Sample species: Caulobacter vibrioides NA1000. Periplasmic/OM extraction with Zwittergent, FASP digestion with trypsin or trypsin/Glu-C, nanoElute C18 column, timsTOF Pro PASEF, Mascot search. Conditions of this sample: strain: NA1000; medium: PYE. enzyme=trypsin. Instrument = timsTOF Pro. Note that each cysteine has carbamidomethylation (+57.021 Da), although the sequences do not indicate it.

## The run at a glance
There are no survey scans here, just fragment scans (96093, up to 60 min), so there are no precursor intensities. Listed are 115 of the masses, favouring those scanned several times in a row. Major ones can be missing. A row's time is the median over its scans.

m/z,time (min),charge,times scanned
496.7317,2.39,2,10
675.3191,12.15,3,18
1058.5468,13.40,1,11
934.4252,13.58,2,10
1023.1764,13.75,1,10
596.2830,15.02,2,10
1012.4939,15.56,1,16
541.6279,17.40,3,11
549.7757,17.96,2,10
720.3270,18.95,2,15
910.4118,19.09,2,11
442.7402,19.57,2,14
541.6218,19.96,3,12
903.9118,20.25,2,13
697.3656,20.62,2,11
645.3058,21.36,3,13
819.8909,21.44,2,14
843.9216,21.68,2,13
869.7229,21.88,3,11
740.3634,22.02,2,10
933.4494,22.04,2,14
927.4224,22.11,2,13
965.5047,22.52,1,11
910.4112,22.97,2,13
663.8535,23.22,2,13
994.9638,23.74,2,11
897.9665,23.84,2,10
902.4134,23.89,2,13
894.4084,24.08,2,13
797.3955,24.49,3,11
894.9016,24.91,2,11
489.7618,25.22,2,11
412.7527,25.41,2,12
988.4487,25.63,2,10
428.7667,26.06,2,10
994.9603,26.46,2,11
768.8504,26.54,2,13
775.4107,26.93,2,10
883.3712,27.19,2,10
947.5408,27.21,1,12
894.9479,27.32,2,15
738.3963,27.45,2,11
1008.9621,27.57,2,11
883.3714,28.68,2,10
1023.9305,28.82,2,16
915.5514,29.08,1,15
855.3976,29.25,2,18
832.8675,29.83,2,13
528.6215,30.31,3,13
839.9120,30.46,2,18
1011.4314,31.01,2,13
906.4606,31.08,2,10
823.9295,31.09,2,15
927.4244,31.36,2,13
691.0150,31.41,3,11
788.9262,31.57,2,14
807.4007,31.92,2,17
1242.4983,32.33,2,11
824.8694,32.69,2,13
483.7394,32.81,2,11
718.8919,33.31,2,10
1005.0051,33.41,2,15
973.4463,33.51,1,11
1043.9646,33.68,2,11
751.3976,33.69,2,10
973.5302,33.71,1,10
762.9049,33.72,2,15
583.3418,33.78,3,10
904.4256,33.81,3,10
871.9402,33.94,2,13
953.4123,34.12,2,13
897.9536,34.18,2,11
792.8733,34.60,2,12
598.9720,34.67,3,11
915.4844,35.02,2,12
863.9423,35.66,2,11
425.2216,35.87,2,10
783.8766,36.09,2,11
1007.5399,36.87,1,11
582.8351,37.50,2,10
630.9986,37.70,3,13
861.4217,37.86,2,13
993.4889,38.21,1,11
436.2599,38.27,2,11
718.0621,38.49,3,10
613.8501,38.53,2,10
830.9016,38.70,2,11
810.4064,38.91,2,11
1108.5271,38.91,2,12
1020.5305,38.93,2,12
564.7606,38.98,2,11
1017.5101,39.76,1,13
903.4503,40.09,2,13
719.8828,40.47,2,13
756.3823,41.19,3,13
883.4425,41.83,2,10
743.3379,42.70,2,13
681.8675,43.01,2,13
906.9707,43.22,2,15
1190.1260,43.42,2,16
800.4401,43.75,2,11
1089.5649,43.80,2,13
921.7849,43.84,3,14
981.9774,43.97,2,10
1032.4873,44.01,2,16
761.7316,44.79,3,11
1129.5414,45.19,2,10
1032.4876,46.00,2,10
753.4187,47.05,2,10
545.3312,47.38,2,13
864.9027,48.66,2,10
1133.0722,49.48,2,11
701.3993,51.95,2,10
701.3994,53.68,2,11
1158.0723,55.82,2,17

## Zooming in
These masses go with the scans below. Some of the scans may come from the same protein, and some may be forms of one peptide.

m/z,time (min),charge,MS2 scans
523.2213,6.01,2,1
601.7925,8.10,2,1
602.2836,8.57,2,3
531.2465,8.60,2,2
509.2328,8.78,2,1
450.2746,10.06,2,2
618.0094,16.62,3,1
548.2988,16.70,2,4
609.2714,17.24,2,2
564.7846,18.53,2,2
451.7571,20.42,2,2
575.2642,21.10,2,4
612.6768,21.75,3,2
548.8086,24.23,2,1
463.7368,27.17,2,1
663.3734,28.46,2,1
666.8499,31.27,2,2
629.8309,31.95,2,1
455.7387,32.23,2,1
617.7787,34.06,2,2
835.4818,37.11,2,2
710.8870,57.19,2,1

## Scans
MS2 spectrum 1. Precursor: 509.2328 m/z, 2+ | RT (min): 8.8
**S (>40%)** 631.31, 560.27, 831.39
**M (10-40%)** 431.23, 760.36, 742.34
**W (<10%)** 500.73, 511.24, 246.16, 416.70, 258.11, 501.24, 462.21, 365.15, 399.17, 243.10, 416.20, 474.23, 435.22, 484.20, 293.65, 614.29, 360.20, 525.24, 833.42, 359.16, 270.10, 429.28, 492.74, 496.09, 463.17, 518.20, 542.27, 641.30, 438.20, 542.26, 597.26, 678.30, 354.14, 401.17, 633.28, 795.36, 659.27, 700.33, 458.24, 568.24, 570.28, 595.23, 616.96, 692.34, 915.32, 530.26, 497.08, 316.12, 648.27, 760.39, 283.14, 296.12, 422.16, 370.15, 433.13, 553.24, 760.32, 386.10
Likeliest peptide: GEAEAEANAR
Reliability: 99%
Protein: Para-aminobenzoate synthetase component I (CCNA_03048, A0A0H3CAL9)
Identified fragments: y(2) (246.16); y(3) (360.20); y(4) (431.23); y(5) (560.27); y(6) (631.31); y(7) (760.36); y(8) (831.39); y(8)²⁺ (416.20); b(3) (258.11); y(5)-H2O (542.27); y(6)-NH3 (614.29); y(7)-H2O (742.34); internal EAEA (401.17)

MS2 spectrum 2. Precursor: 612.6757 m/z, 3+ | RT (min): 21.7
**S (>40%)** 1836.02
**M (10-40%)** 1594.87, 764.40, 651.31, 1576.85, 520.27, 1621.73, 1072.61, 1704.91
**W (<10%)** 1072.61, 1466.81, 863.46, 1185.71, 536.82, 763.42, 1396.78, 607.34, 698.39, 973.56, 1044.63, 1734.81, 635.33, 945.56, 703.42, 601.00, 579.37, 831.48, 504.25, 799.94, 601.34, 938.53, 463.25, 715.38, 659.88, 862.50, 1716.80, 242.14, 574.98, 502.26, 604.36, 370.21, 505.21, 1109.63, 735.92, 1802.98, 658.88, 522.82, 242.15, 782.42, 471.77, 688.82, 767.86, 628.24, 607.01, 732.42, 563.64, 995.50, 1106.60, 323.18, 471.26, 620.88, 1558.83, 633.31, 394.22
Likeliest peptide: LQQAGHKPIVLMGGGTTK
Reliability: 99%
Protein: Tyrosine--tRNA ligase (tyrS, B8GWL9)
Identified fragments: y(5) (463.25); y(6) (520.27); y(7) (651.31); y(8) (764.40); y(9) (863.46); y(14)²⁺ (698.39); y(15) (1466.81); y(16) (1594.87); y(17)³⁺ (574.98); b(2) (242.15); b(3) (370.21); b(6) (635.33); b(7) (763.42); b(9) (973.56); b(10) (1072.61); b(10)²⁺ (536.82); b(11) (1185.71); b(12)²⁺ (658.88); y(6)-H2O (502.26); y(16)-H2O (1576.85); y(17)-H2O (1704.91); a(9) (945.56); a(10) (1044.63); p (1836.02); internal GHK (323.18); internal AGHK (394.22)

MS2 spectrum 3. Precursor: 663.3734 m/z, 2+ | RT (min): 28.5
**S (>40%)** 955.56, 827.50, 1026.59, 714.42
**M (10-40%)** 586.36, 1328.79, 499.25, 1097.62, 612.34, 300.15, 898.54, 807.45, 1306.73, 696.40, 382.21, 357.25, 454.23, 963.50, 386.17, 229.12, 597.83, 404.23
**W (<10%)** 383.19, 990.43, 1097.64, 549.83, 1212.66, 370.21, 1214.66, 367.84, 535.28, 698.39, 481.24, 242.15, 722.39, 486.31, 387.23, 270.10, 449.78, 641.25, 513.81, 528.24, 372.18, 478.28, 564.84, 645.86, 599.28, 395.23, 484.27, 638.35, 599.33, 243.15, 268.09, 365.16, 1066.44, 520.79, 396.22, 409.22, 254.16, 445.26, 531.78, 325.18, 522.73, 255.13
Likeliest peptide: LDAAGAIQTQPIK
Reliability: 99%
Protein: Para-aminobenzoate synthetase component I (CCNA_03048, A0A0H3CAL9)
Identified fragments: y(3) (357.25); y(5) (586.36); y(6) (714.42); y(7) (827.50); y(8) (898.54); y(8)²⁺ (449.78); y(9) (955.56); y(9)²⁺ (478.28); y(10) (1026.59); y(11) (1097.62); y(12) (1212.66); b(2) (229.12); b(3) (300.15); b(6) (499.25); b(7) (612.34); y(6)-H2O (696.40); y(12)-H2O²⁺ (597.83); b(6)-H2O (481.24); b(8)-H2O (722.39); internal IQ (242.15); internal GAIQ (370.21)

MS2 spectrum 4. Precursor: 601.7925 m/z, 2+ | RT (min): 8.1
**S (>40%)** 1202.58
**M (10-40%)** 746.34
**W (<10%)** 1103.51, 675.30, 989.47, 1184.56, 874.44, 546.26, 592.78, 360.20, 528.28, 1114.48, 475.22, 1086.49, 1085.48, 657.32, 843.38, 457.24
Likeliest peptide: VNDKAEADANR
Reliability: 99%
Protein: Tyrosine--tRNA ligase (tyrS, B8GWL9)
Identified fragments: y(3) (360.20); y(4) (475.22); y(5) (546.26); y(6) (675.30); y(7) (746.34); y(8) (874.44); y(9) (989.47); y(10) (1103.51); b(4) (457.24); b(5) (528.28); b(6) (657.32); b(8) (843.38); y(10)-NH3 (1086.49); p-H2O²⁺ (592.78); p (1202.58)

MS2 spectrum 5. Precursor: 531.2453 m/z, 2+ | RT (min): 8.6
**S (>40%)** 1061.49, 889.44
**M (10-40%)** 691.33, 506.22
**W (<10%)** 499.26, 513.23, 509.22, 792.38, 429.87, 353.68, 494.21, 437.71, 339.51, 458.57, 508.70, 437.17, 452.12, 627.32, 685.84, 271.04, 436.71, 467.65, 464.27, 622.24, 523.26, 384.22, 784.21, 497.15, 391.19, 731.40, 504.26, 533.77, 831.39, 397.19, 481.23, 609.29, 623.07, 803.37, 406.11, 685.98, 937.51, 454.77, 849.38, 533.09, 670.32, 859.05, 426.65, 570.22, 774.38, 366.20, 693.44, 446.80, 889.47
Likeliest peptide: GDPTGKDESR
Reliability: 99%
Protein: Tyrosine--tRNA ligase (tyrS, B8GWL9)
Identified fragments: y(3) (391.19); y(4) (506.22); y(6) (691.33); y(7) (792.38); y(8) (889.44); y(7)-H2O (774.38); y(8)-NH3²⁺ (436.71); p (1061.49); internal PTGK (384.22)

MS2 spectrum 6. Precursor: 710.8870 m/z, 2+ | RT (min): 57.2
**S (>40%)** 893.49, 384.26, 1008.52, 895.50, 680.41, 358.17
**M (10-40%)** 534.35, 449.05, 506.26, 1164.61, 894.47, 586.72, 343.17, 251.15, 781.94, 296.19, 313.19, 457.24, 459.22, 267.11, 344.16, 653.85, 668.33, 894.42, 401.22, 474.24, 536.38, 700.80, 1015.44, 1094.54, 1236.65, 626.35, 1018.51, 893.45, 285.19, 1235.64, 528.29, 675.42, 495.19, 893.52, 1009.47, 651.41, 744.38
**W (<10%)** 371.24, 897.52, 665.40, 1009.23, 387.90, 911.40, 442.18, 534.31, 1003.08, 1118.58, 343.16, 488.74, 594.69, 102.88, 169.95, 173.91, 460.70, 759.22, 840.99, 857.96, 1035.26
Likeliest peptide: LAAGVDPFDLFVR via the M+1 peak
Reliability: 99%
Protein: Para-aminobenzoate synthetase component I (CCNA_03048, A0A0H3CAL9)
Identified fragments: y(4) (534.35); y(7) (893.49); y(8) (1008.52); y(10) (1164.61); y(11) (1235.64); y(12)²⁺ (653.85); b(4) (313.19); a(4) (285.19); y(11) 13C (1236.65)

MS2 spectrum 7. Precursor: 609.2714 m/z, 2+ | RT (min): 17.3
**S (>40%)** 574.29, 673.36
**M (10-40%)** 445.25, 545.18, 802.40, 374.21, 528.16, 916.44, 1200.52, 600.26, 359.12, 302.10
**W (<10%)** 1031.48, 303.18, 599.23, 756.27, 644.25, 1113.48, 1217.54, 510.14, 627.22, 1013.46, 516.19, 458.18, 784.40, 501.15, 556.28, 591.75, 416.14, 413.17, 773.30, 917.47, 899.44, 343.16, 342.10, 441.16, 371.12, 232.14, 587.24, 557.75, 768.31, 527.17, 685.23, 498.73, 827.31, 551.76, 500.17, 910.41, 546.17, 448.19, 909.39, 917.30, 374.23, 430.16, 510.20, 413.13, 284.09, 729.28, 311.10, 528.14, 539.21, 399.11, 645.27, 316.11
Likeliest peptide: DADNEVEAAAGR
Reliability: 99%
Protein: Shikimate kinase (aroK, B8H331)
Identified fragments: y(2) (232.14); y(3) (303.18); y(4) (374.21); y(5) (445.25); y(6) (574.29); y(7) (673.36); y(8) (802.40); y(9) (916.44); y(10) (1031.48); y(11)²⁺ (551.76); b(3) (302.10); b(4) (416.14); b(5) (545.18); b(6) (644.25); b(7) (773.30); y(6)-H2O (556.28); y(8)-H2O (784.40); y(10)-H2O (1013.46); b(3)-H2O (284.09); b(5)-H2O (527.17); b(5)-NH3 (528.16); b(6)-NH3 (627.22); b(7)-NH3 (756.27); b(8)-NH3 (827.31); p-H2O²⁺ (600.26); p (1217.54); internal NEV (343.16); internal DNE (359.12); internal DNEV (458.18)

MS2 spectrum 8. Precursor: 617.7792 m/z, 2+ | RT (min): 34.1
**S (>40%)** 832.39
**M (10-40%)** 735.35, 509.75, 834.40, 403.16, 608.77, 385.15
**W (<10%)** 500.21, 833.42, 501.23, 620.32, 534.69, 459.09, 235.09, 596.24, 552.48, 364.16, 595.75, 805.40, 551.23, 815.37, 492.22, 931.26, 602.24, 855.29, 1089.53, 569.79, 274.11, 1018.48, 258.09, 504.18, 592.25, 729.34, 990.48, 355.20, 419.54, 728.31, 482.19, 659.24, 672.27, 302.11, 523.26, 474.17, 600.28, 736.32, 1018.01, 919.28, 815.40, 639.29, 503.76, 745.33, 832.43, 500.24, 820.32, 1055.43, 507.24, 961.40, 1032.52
Likeliest peptide: TDWPDLTCAR
Reliability: 99%
Protein: Para-aminobenzoate synthetase component I (CCNA_03048, A0A0H3CAL9)
Identified fragments: y(4) (507.24); y(5) (620.32); y(6) (735.35); y(7) (832.39); y(8) (1018.48); y(8)²⁺ (509.75); b(3) (403.16); b(4) (500.21); b(6) (728.31); y(7)-NH3 (815.37); y(8)-NH3²⁺ (501.23); b(3)-H2O (385.15); p-H2O²⁺ (608.77); internal DW (302.11)

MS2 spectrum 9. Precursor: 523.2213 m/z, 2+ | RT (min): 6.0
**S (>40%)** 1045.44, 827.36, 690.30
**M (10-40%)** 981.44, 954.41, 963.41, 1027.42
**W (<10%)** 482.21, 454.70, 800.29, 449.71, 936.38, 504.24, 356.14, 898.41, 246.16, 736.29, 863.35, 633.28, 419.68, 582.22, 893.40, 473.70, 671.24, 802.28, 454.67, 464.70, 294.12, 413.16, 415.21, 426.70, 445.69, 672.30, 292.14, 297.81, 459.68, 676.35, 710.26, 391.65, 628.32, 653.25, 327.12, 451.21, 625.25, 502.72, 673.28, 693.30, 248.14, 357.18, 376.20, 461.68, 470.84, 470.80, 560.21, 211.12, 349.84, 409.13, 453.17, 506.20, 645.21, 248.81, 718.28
Likeliest peptide: M[Oxidation]AHGEEEAR
Reliability: 99%
Protein: Tyrosine--tRNA ligase (tyrS, B8GWL9)
Identified fragments: y(2) (246.16); y(4) (504.24); y(5) (633.28); y(6) (690.30); y(7) (827.36); y(8) (898.41); y(8)²⁺ (449.71); b(3) (356.14); b(4) (413.16); b(6) (671.24); b(7) (800.29); y(3)-H2O (357.18); y(6)-H2O (672.30); y(6)-NH3 (673.28); b(3)-CH4SO (292.14); b(6)-H2O²⁺ (327.12); b(7)-CH4SO (736.29); b(7)-H2O²⁺ (391.65); p (1045.44); internal HGEE (453.17)

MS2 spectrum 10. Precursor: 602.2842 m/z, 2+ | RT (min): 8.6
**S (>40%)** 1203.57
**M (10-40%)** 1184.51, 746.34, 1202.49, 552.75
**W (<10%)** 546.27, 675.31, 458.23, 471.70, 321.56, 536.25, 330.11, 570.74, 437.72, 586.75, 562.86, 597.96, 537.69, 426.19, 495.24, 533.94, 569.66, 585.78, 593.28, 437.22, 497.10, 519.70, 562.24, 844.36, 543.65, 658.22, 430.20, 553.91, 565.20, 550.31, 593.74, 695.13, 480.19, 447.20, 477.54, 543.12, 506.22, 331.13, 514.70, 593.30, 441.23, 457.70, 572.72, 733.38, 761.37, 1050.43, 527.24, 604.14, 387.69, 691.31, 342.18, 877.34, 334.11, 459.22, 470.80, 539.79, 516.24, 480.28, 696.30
Against scan 4, the neutral mass is about 0.98 Da heavier. Recurring here: that scan's y(5), y(6) and y(7). Shifted by that mass: scan 4's b(4) to 458.23.
Likeliest peptide: VN[Deamidated]DKAEADANR
Reliability: 99%
Protein: Tyrosine--tRNA ligase (tyrS, B8GWL9)
Identified fragments: y(5) (546.27); y(6) (675.31); y(7) (746.34); y(8)²⁺ (437.72); y(9)²⁺ (495.24); y(10)²⁺ (552.75); b(4) (458.23); b(10)-H2O²⁺ (506.22); p-H2O²⁺ (593.28); p (1203.57); internal N[Deamidated]DKA (430.20)

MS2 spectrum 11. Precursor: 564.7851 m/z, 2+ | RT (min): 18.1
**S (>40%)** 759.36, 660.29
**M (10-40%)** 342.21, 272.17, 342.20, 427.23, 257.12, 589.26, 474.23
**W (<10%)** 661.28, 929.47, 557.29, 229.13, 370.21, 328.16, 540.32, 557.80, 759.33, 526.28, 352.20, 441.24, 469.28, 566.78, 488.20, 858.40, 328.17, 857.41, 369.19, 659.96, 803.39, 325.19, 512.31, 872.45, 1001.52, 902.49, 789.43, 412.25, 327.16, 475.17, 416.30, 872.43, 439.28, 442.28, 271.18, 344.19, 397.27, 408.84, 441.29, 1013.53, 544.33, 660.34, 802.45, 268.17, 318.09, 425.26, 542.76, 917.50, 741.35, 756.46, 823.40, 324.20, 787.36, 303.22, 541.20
Likeliest peptide: AGAGIVADSDPR
Reliability: 99%
Protein: Para-aminobenzoate synthetase component I (CCNA_03048, A0A0H3CAL9)
Identified fragments: y(2) (272.17); y(4) (474.23); y(5) (589.26); y(6) (660.29); y(7) (759.36); y(8) (872.45); y(9) (929.47); b(4) (257.12); b(5) (370.21); b(6) (469.28); b(7) (540.32); b(10) (857.41); y(3)-H2O (369.19); y(7)-H2O (741.35); b(5)-H2O (352.20); a(4) (229.13); internal DSD (318.09)

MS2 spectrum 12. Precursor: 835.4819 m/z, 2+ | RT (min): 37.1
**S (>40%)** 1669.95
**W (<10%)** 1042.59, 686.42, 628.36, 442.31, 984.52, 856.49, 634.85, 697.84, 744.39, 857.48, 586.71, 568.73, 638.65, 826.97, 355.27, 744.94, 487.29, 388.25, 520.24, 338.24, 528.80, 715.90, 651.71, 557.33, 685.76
Likeliest peptide: KLLSDADIQANIAGIK
Reliability: 90%
Protein: Tyrosine--tRNA ligase (tyrS, B8GWL9)
Identified fragments: y(4) (388.25); y(7) (686.42); y(10) (1042.59); b(3) (355.27); b(4) (442.31); b(5) (557.33); b(6) (628.36); b(8) (856.49); b(9) (984.52); b(3)-NH3 (338.24); p-NH3²⁺ (826.97); p (1669.95)

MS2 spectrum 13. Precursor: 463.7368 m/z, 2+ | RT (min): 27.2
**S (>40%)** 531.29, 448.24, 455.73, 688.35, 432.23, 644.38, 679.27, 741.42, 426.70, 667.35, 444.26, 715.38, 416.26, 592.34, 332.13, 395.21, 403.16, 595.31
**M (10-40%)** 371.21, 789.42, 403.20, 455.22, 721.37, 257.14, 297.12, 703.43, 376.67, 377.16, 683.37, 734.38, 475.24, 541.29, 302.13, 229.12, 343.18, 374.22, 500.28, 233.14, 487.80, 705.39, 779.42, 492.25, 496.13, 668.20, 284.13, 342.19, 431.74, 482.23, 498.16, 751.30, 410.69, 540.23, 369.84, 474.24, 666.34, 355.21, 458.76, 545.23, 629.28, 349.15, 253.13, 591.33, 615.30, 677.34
Likeliest peptide: M[Oxidation]LAFDSVK
Reliability: 90%
Protein: Tyrosine--tRNA ligase (tyrS, B8GWL9)
Identified fragments: y(4) (448.24); y(5) (595.31); y(6) (666.34); y(7) (779.42); a(2) (233.14); p-CH4SO²⁺ (431.74); p-NH3²⁺ (455.22)

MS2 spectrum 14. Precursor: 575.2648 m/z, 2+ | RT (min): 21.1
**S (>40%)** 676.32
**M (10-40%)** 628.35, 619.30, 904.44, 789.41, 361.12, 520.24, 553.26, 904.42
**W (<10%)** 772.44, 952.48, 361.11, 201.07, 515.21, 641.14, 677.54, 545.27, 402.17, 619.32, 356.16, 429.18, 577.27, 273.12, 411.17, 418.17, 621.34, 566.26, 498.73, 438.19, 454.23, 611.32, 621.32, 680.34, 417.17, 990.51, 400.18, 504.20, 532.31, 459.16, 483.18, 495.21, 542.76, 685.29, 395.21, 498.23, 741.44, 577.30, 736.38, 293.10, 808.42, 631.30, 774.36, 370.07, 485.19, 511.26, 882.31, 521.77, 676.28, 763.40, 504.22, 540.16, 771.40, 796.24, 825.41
Likeliest peptide: MNDLGVTEDR
Reliability: 99%
Protein: Methyltransferase (CCNA_02199, A0A0H3C9T1)
Identified fragments: y(4) (520.24); y(5) (619.30); y(6) (676.32); y(7) (789.41); y(7)²⁺ (395.21); y(8) (904.44); b(3) (361.12); y(2)-NH3 (273.12); y(3)-NH3 (402.17); y(7)-H2O (771.40); p-H2O²⁺ (566.26); internal NDLG (400.18)

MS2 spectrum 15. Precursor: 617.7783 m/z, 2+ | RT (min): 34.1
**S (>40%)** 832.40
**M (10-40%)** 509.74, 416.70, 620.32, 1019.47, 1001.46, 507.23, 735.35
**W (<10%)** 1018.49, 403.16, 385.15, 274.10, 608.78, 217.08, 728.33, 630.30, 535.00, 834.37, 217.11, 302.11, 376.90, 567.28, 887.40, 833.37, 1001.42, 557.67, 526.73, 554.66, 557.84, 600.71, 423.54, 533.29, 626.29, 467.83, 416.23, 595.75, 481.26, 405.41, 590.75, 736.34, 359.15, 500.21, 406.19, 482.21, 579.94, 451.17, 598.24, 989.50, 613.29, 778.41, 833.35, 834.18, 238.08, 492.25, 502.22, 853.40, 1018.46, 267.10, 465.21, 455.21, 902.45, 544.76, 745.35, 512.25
The same precursor as scan 8 and at about the same time. Recurring here: that scan's b(4), b(6), y(4), y(5), y(6), y(7), y(8) and y(8)²⁺.
Likeliest peptide: TDWPDLTCAR
Reliability: 99%
Protein: Para-aminobenzoate synthetase component I (CCNA_03048, A0A0H3CAL9)
Identified fragments: y(3) (406.19); y(4) (507.23); y(5) (620.32); y(6) (735.35); y(7) (832.40); y(7)²⁺ (416.70); y(8) (1018.46); y(8)²⁺ (509.74); b(2) (217.08); b(3) (403.16); b(4) (500.21); b(6) (728.33); y(8)-NH3 (1001.46); b(3)-H2O (385.15); b(4)-H2O (482.21); p-H2O²⁺ (608.78); internal DW (302.11); internal WPDL (512.25)

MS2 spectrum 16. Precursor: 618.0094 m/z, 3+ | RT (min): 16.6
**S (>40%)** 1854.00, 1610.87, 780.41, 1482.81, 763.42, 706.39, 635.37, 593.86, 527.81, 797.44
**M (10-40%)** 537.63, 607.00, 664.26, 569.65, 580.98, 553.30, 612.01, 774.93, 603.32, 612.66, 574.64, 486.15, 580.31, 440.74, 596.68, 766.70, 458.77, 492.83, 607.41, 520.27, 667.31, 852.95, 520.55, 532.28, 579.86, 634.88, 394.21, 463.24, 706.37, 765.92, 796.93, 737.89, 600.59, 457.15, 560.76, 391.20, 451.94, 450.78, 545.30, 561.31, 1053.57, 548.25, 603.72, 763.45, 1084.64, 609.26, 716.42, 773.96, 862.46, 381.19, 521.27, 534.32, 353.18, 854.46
Compared with scan 2, the neutral mass is about 16.00 Da heavier. Recurring here: that scan's b(7) and y(6). Shifted by that mass, divided by the ion's charge: that scan's y(7) to 667.31, y(8) to 780.41, y(14)²⁺ to 706.39, y(15) to 1482.81, y(16) to 1610.87.
Likeliest peptide: LQQAGHKPIVLM[Oxidation]GGGTTK
Reliability: 90%
Protein: Tyrosine--tRNA ligase (tyrS, B8GWL9)
Identified fragments: y(6) (520.27); y(7) (667.31); y(8) (780.41); y(11)²⁺ (545.30); y(14)²⁺ (706.39); y(15) (1482.81); y(16) (1610.87); y(16)³⁺ (537.63); b(7) (763.42); y(7)-CH4SO (603.32); y(16)-H2O²⁺ (796.93); y(16)-NH3²⁺ (797.44); b(3)-NH3 (353.18); b(10)-H2O²⁺ (527.81); p-CH4SO³⁺ (596.68); p-H2O³⁺ (612.01)

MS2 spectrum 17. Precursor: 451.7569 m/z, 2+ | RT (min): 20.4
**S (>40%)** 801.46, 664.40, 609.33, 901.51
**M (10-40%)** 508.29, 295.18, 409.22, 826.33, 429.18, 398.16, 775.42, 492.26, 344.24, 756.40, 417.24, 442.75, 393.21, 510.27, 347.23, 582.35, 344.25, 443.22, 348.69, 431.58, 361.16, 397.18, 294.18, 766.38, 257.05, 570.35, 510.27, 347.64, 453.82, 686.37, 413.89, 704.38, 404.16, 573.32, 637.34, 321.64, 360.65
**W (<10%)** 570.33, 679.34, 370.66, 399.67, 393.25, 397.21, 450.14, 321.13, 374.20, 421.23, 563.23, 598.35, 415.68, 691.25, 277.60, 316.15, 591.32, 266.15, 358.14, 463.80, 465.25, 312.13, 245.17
Likeliest peptide: THASLVFK
Reliability: 99%
Protein: YceI-like domain protein (CCNA_02692, A0A0H3CB88)
Identified fragments: y(2) (294.18); y(3) (393.25); y(6) (664.40); y(7) (801.46); b(4) (397.18); b(5) (510.27); b(6) (609.33); b(7) (756.40); b(5)-H2O (492.26); b(6)-H2O (591.32); p-H2O²⁺ (442.75); internal HASL (409.22)

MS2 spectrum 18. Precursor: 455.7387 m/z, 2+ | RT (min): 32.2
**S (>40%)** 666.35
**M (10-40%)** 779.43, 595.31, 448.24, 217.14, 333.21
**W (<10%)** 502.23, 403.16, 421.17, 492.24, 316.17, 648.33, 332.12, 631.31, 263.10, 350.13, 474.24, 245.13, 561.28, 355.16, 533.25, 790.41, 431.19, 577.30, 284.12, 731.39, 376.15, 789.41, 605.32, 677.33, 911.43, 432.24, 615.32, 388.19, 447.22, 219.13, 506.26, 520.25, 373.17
Relative to scan 13, this peptide measures about 16.00 Da lighter. The peaks in common include scan 13's y(4), y(5), y(6) and y(7).
Likeliest peptide: MLAFDSVK
Reliability: 99%
Protein: Tyrosine--tRNA ligase (tyrS, B8GWL9)
Identified fragments: y(3) (333.21); y(4) (448.24); y(5) (595.31); y(6) (666.35); y(7) (779.43); b(2) (245.13); b(3) (316.17); y(5)-H2O (577.30); y(6)-H2O (648.33); a(2) (217.14); internal FD (263.10); internal FDS-H2O (332.12); internal FDS (350.13); internal AFDS (421.17)

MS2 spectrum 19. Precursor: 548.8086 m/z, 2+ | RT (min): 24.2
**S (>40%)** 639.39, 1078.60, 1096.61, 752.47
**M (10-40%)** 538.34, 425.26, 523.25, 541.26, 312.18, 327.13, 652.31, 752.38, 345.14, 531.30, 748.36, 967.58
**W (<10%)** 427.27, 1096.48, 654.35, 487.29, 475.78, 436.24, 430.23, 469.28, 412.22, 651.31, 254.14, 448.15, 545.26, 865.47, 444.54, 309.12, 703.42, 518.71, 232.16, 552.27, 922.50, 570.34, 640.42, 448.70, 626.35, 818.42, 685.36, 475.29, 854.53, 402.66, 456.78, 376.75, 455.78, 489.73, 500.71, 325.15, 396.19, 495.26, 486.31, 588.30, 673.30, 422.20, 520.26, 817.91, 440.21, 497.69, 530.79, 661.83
Likeliest peptide: EGGTITLIHR
Reliability: 99%
Protein: Methyltransferase (CCNA_02199, A0A0H3C9T1)
Identified fragments: y(2) (312.18); y(3) (425.26); y(4) (538.34); y(5) (639.39); y(6) (752.47); y(6)²⁺ (376.75); y(7)²⁺ (427.27); y(8)²⁺ (455.78); y(9) (967.58); b(4) (345.14); b(9) (922.50); y(9)-H2O²⁺ (475.29); y(9)-NH3²⁺ (475.78); b(4)-H2O (327.13); b(5)-H2O (440.21); b(6)-H2O (541.26); b(7)-H2O (654.35); p (1096.61)

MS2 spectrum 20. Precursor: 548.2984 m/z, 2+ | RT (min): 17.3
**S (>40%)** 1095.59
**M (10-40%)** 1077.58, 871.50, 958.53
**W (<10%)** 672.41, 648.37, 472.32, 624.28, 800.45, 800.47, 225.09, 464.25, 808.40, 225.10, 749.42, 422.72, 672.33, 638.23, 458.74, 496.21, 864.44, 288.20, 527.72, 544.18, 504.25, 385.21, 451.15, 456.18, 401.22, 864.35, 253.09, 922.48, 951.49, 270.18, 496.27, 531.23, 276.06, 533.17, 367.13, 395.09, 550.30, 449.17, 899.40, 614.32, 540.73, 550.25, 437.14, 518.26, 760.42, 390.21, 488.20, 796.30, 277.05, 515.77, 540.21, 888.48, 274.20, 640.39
Likeliest peptide: HSAQAEAILR
Reliability: 99%
Protein: Methyltransferase (CCNA_02199, A0A0H3C9T1)
Identified fragments: y(2) (288.20); y(4) (472.32); y(6) (672.41); y(7) (800.47); y(8) (871.50); y(9) (958.53); b(2) (225.10); b(6) (624.28); b(8) (808.40); p (1095.59)

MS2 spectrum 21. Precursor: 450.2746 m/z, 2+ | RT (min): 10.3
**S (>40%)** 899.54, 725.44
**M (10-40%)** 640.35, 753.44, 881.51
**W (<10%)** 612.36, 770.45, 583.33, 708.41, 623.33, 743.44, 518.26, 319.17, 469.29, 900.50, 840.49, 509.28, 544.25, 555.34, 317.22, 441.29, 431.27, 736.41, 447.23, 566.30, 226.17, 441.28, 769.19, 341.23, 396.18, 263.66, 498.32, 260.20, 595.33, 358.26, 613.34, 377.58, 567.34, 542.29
Likeliest peptide: RLAQGGGLK
Reliability: 99%
Protein: Tyrosine--tRNA ligase (tyrS, B8GWL9)
Identified fragments: y(2) (260.20); y(3) (317.22); y(5) (431.27); y(8) (743.44); b(3) (341.23); b(4) (469.29); b(5)²⁺ (263.66); b(6) (583.33); b(7) (640.35); b(8) (753.44); y(6)-NH3 (542.29); y(7)-NH3 (613.34); b(5)-NH3 (509.28); b(6)-NH3 (566.30); b(7)-NH3 (623.33); b(8)-NH3 (736.41); a(4) (441.29); a(6) (555.34); a(7) (612.36); a(8) (725.44); p (899.54)

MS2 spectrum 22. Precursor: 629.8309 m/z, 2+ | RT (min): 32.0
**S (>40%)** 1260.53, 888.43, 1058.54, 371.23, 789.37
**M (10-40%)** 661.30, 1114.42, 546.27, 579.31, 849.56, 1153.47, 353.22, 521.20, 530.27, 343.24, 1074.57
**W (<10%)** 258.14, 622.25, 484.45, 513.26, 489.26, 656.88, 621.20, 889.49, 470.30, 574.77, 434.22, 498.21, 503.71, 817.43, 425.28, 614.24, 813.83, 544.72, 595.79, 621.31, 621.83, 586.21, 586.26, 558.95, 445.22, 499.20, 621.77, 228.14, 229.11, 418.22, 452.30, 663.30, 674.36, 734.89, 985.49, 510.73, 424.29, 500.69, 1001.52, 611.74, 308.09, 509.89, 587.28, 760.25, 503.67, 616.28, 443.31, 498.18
Likeliest peptide: TVGLVQDGAGWR
Reliability: 99%
Protein: Para-aminobenzoate synthetase component I (CCNA_03048, A0A0H3CAL9)
Identified fragments: y(3) (418.22); y(4) (489.26); y(5) (546.27); y(6) (661.30); y(7) (789.37); y(8) (888.43); y(9) (1001.52); y(10) (1058.54); y(11)²⁺ (579.31); b(3) (258.14); b(4) (371.23); b(5) (470.30); b(4)-H2O (353.22); a(4) (343.24); p-NH3²⁺ (621.31); internal VQ (228.14)

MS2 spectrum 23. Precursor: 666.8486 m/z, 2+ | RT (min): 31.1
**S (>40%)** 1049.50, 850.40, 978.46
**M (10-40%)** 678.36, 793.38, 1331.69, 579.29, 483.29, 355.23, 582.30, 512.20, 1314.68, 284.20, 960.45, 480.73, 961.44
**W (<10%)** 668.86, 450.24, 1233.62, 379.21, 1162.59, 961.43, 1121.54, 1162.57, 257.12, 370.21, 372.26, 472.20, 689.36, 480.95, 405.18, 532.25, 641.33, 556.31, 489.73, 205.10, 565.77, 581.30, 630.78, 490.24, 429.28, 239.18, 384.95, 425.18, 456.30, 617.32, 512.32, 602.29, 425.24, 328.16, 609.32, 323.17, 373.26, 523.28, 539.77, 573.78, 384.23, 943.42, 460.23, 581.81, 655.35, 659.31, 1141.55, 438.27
Likeliest peptide: VAIAQGDVEAGFR
Reliability: 99%
Protein: Methyltransferase (CCNA_02199, A0A0H3C9T1)
Identified fragments: y(3) (379.21); y(4) (450.24); y(5) (579.29); y(6) (678.36); y(7) (793.38); y(8) (850.40); y(9) (978.46); y(9)²⁺ (489.73); y(10) (1049.50); y(11) (1162.59); y(11)²⁺ (581.81); y(12) (1233.62); y(12)²⁺ (617.32); b(3) (284.20); b(4) (355.23); b(5) (483.29); b(7) (655.35); y(9)-H2O (960.45); y(9)-NH3 (961.44); y(9)-H2O²⁺ (480.73); b(6)-NH3 (523.28); b(12)-NH3 (1141.55); internal GF (205.10); internal IAQG (370.21); internal EAGF (405.18)

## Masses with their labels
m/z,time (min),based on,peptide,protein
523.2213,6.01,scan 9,M[Oxidation]AHGEEEAR,tyrS
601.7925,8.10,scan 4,VNDKAEADANR,tyrS
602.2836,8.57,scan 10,VN[Deamidated]DKAEADANR,tyrS
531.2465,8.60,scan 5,GDPTGKDESR,tyrS
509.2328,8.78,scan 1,GEAEAEANAR,Para-aminobenzoate synthetase component I (A0A0H3CAL9)
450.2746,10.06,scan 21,RLAQGGGLK,tyrS
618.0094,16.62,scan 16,LQQAGHKPIVLM[Oxidation]GGGTTK,tyrS
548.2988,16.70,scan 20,HSAQAEAILR,Methyltransferase (A0A0H3C9T1)
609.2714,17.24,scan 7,DADNEVEAAAGR,aroK
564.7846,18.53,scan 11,AGAGIVADSDPR,Para-aminobenzoate synthetase component I (A0A0H3CAL9)
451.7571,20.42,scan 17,THASLVFK,YceI-like domain protein (A0A0H3CB88)
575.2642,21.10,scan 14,MNDLGVTEDR,Methyltransferase (A0A0H3C9T1)
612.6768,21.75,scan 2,LQQAGHKPIVLMGGGTTK,tyrS
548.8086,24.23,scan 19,EGGTITLIHR,Methyltransferase (A0A0H3C9T1)
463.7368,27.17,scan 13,M[Oxidation]LAFDSVK,tyrS
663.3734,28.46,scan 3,LDAAGAIQTQPIK,Para-aminobenzoate synthetase component I (A0A0H3CAL9)
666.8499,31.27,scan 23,VAIAQGDVEAGFR,Methyltransferase (A0A0H3C9T1)
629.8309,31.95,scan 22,TVGLVQDGAGWR,Para-aminobenzoate synthetase component I (A0A0H3CAL9)
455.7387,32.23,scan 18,MLAFDSVK,tyrS
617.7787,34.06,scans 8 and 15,TDWPDLTCAR,Para-aminobenzoate synthetase component I (A0A0H3CAL9)
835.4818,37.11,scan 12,KLLSDADIQANIAGIK,tyrS
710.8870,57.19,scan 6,LAAGVDPFDLFVR via the M+1 peak,Para-aminobenzoate synthetase component I (A0A0H3CAL9)

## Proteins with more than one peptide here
- Scans 1, 3, 6, 8, 11, 15 and 22: 6 peptides of Para-aminobenzoate synthetase component I (CCNA_03048, A0A0H3CAL9). These scans cover residues 186-195, 215-224, 287-299, 330-342, 478-489 and 494-505 of its 524 residues.
- Scans 2, 4, 5, 9, 10, 12, 13, 16, 18 and 21: 7 peptides of Tyrosine--tRNA ligase (tyrS, B8GWL9). These scans cover residues 66-83, 85-110, 156-163, 312-320 and 373-392 of its 419 residues.
- Scans 14, 19, 20 and 23: 4 peptides of Methyltransferase (CCNA_02199, A0A0H3C9T1). These scans cover residues 1-10, 95-107, 160-169 and 231-240 of its 247 residues.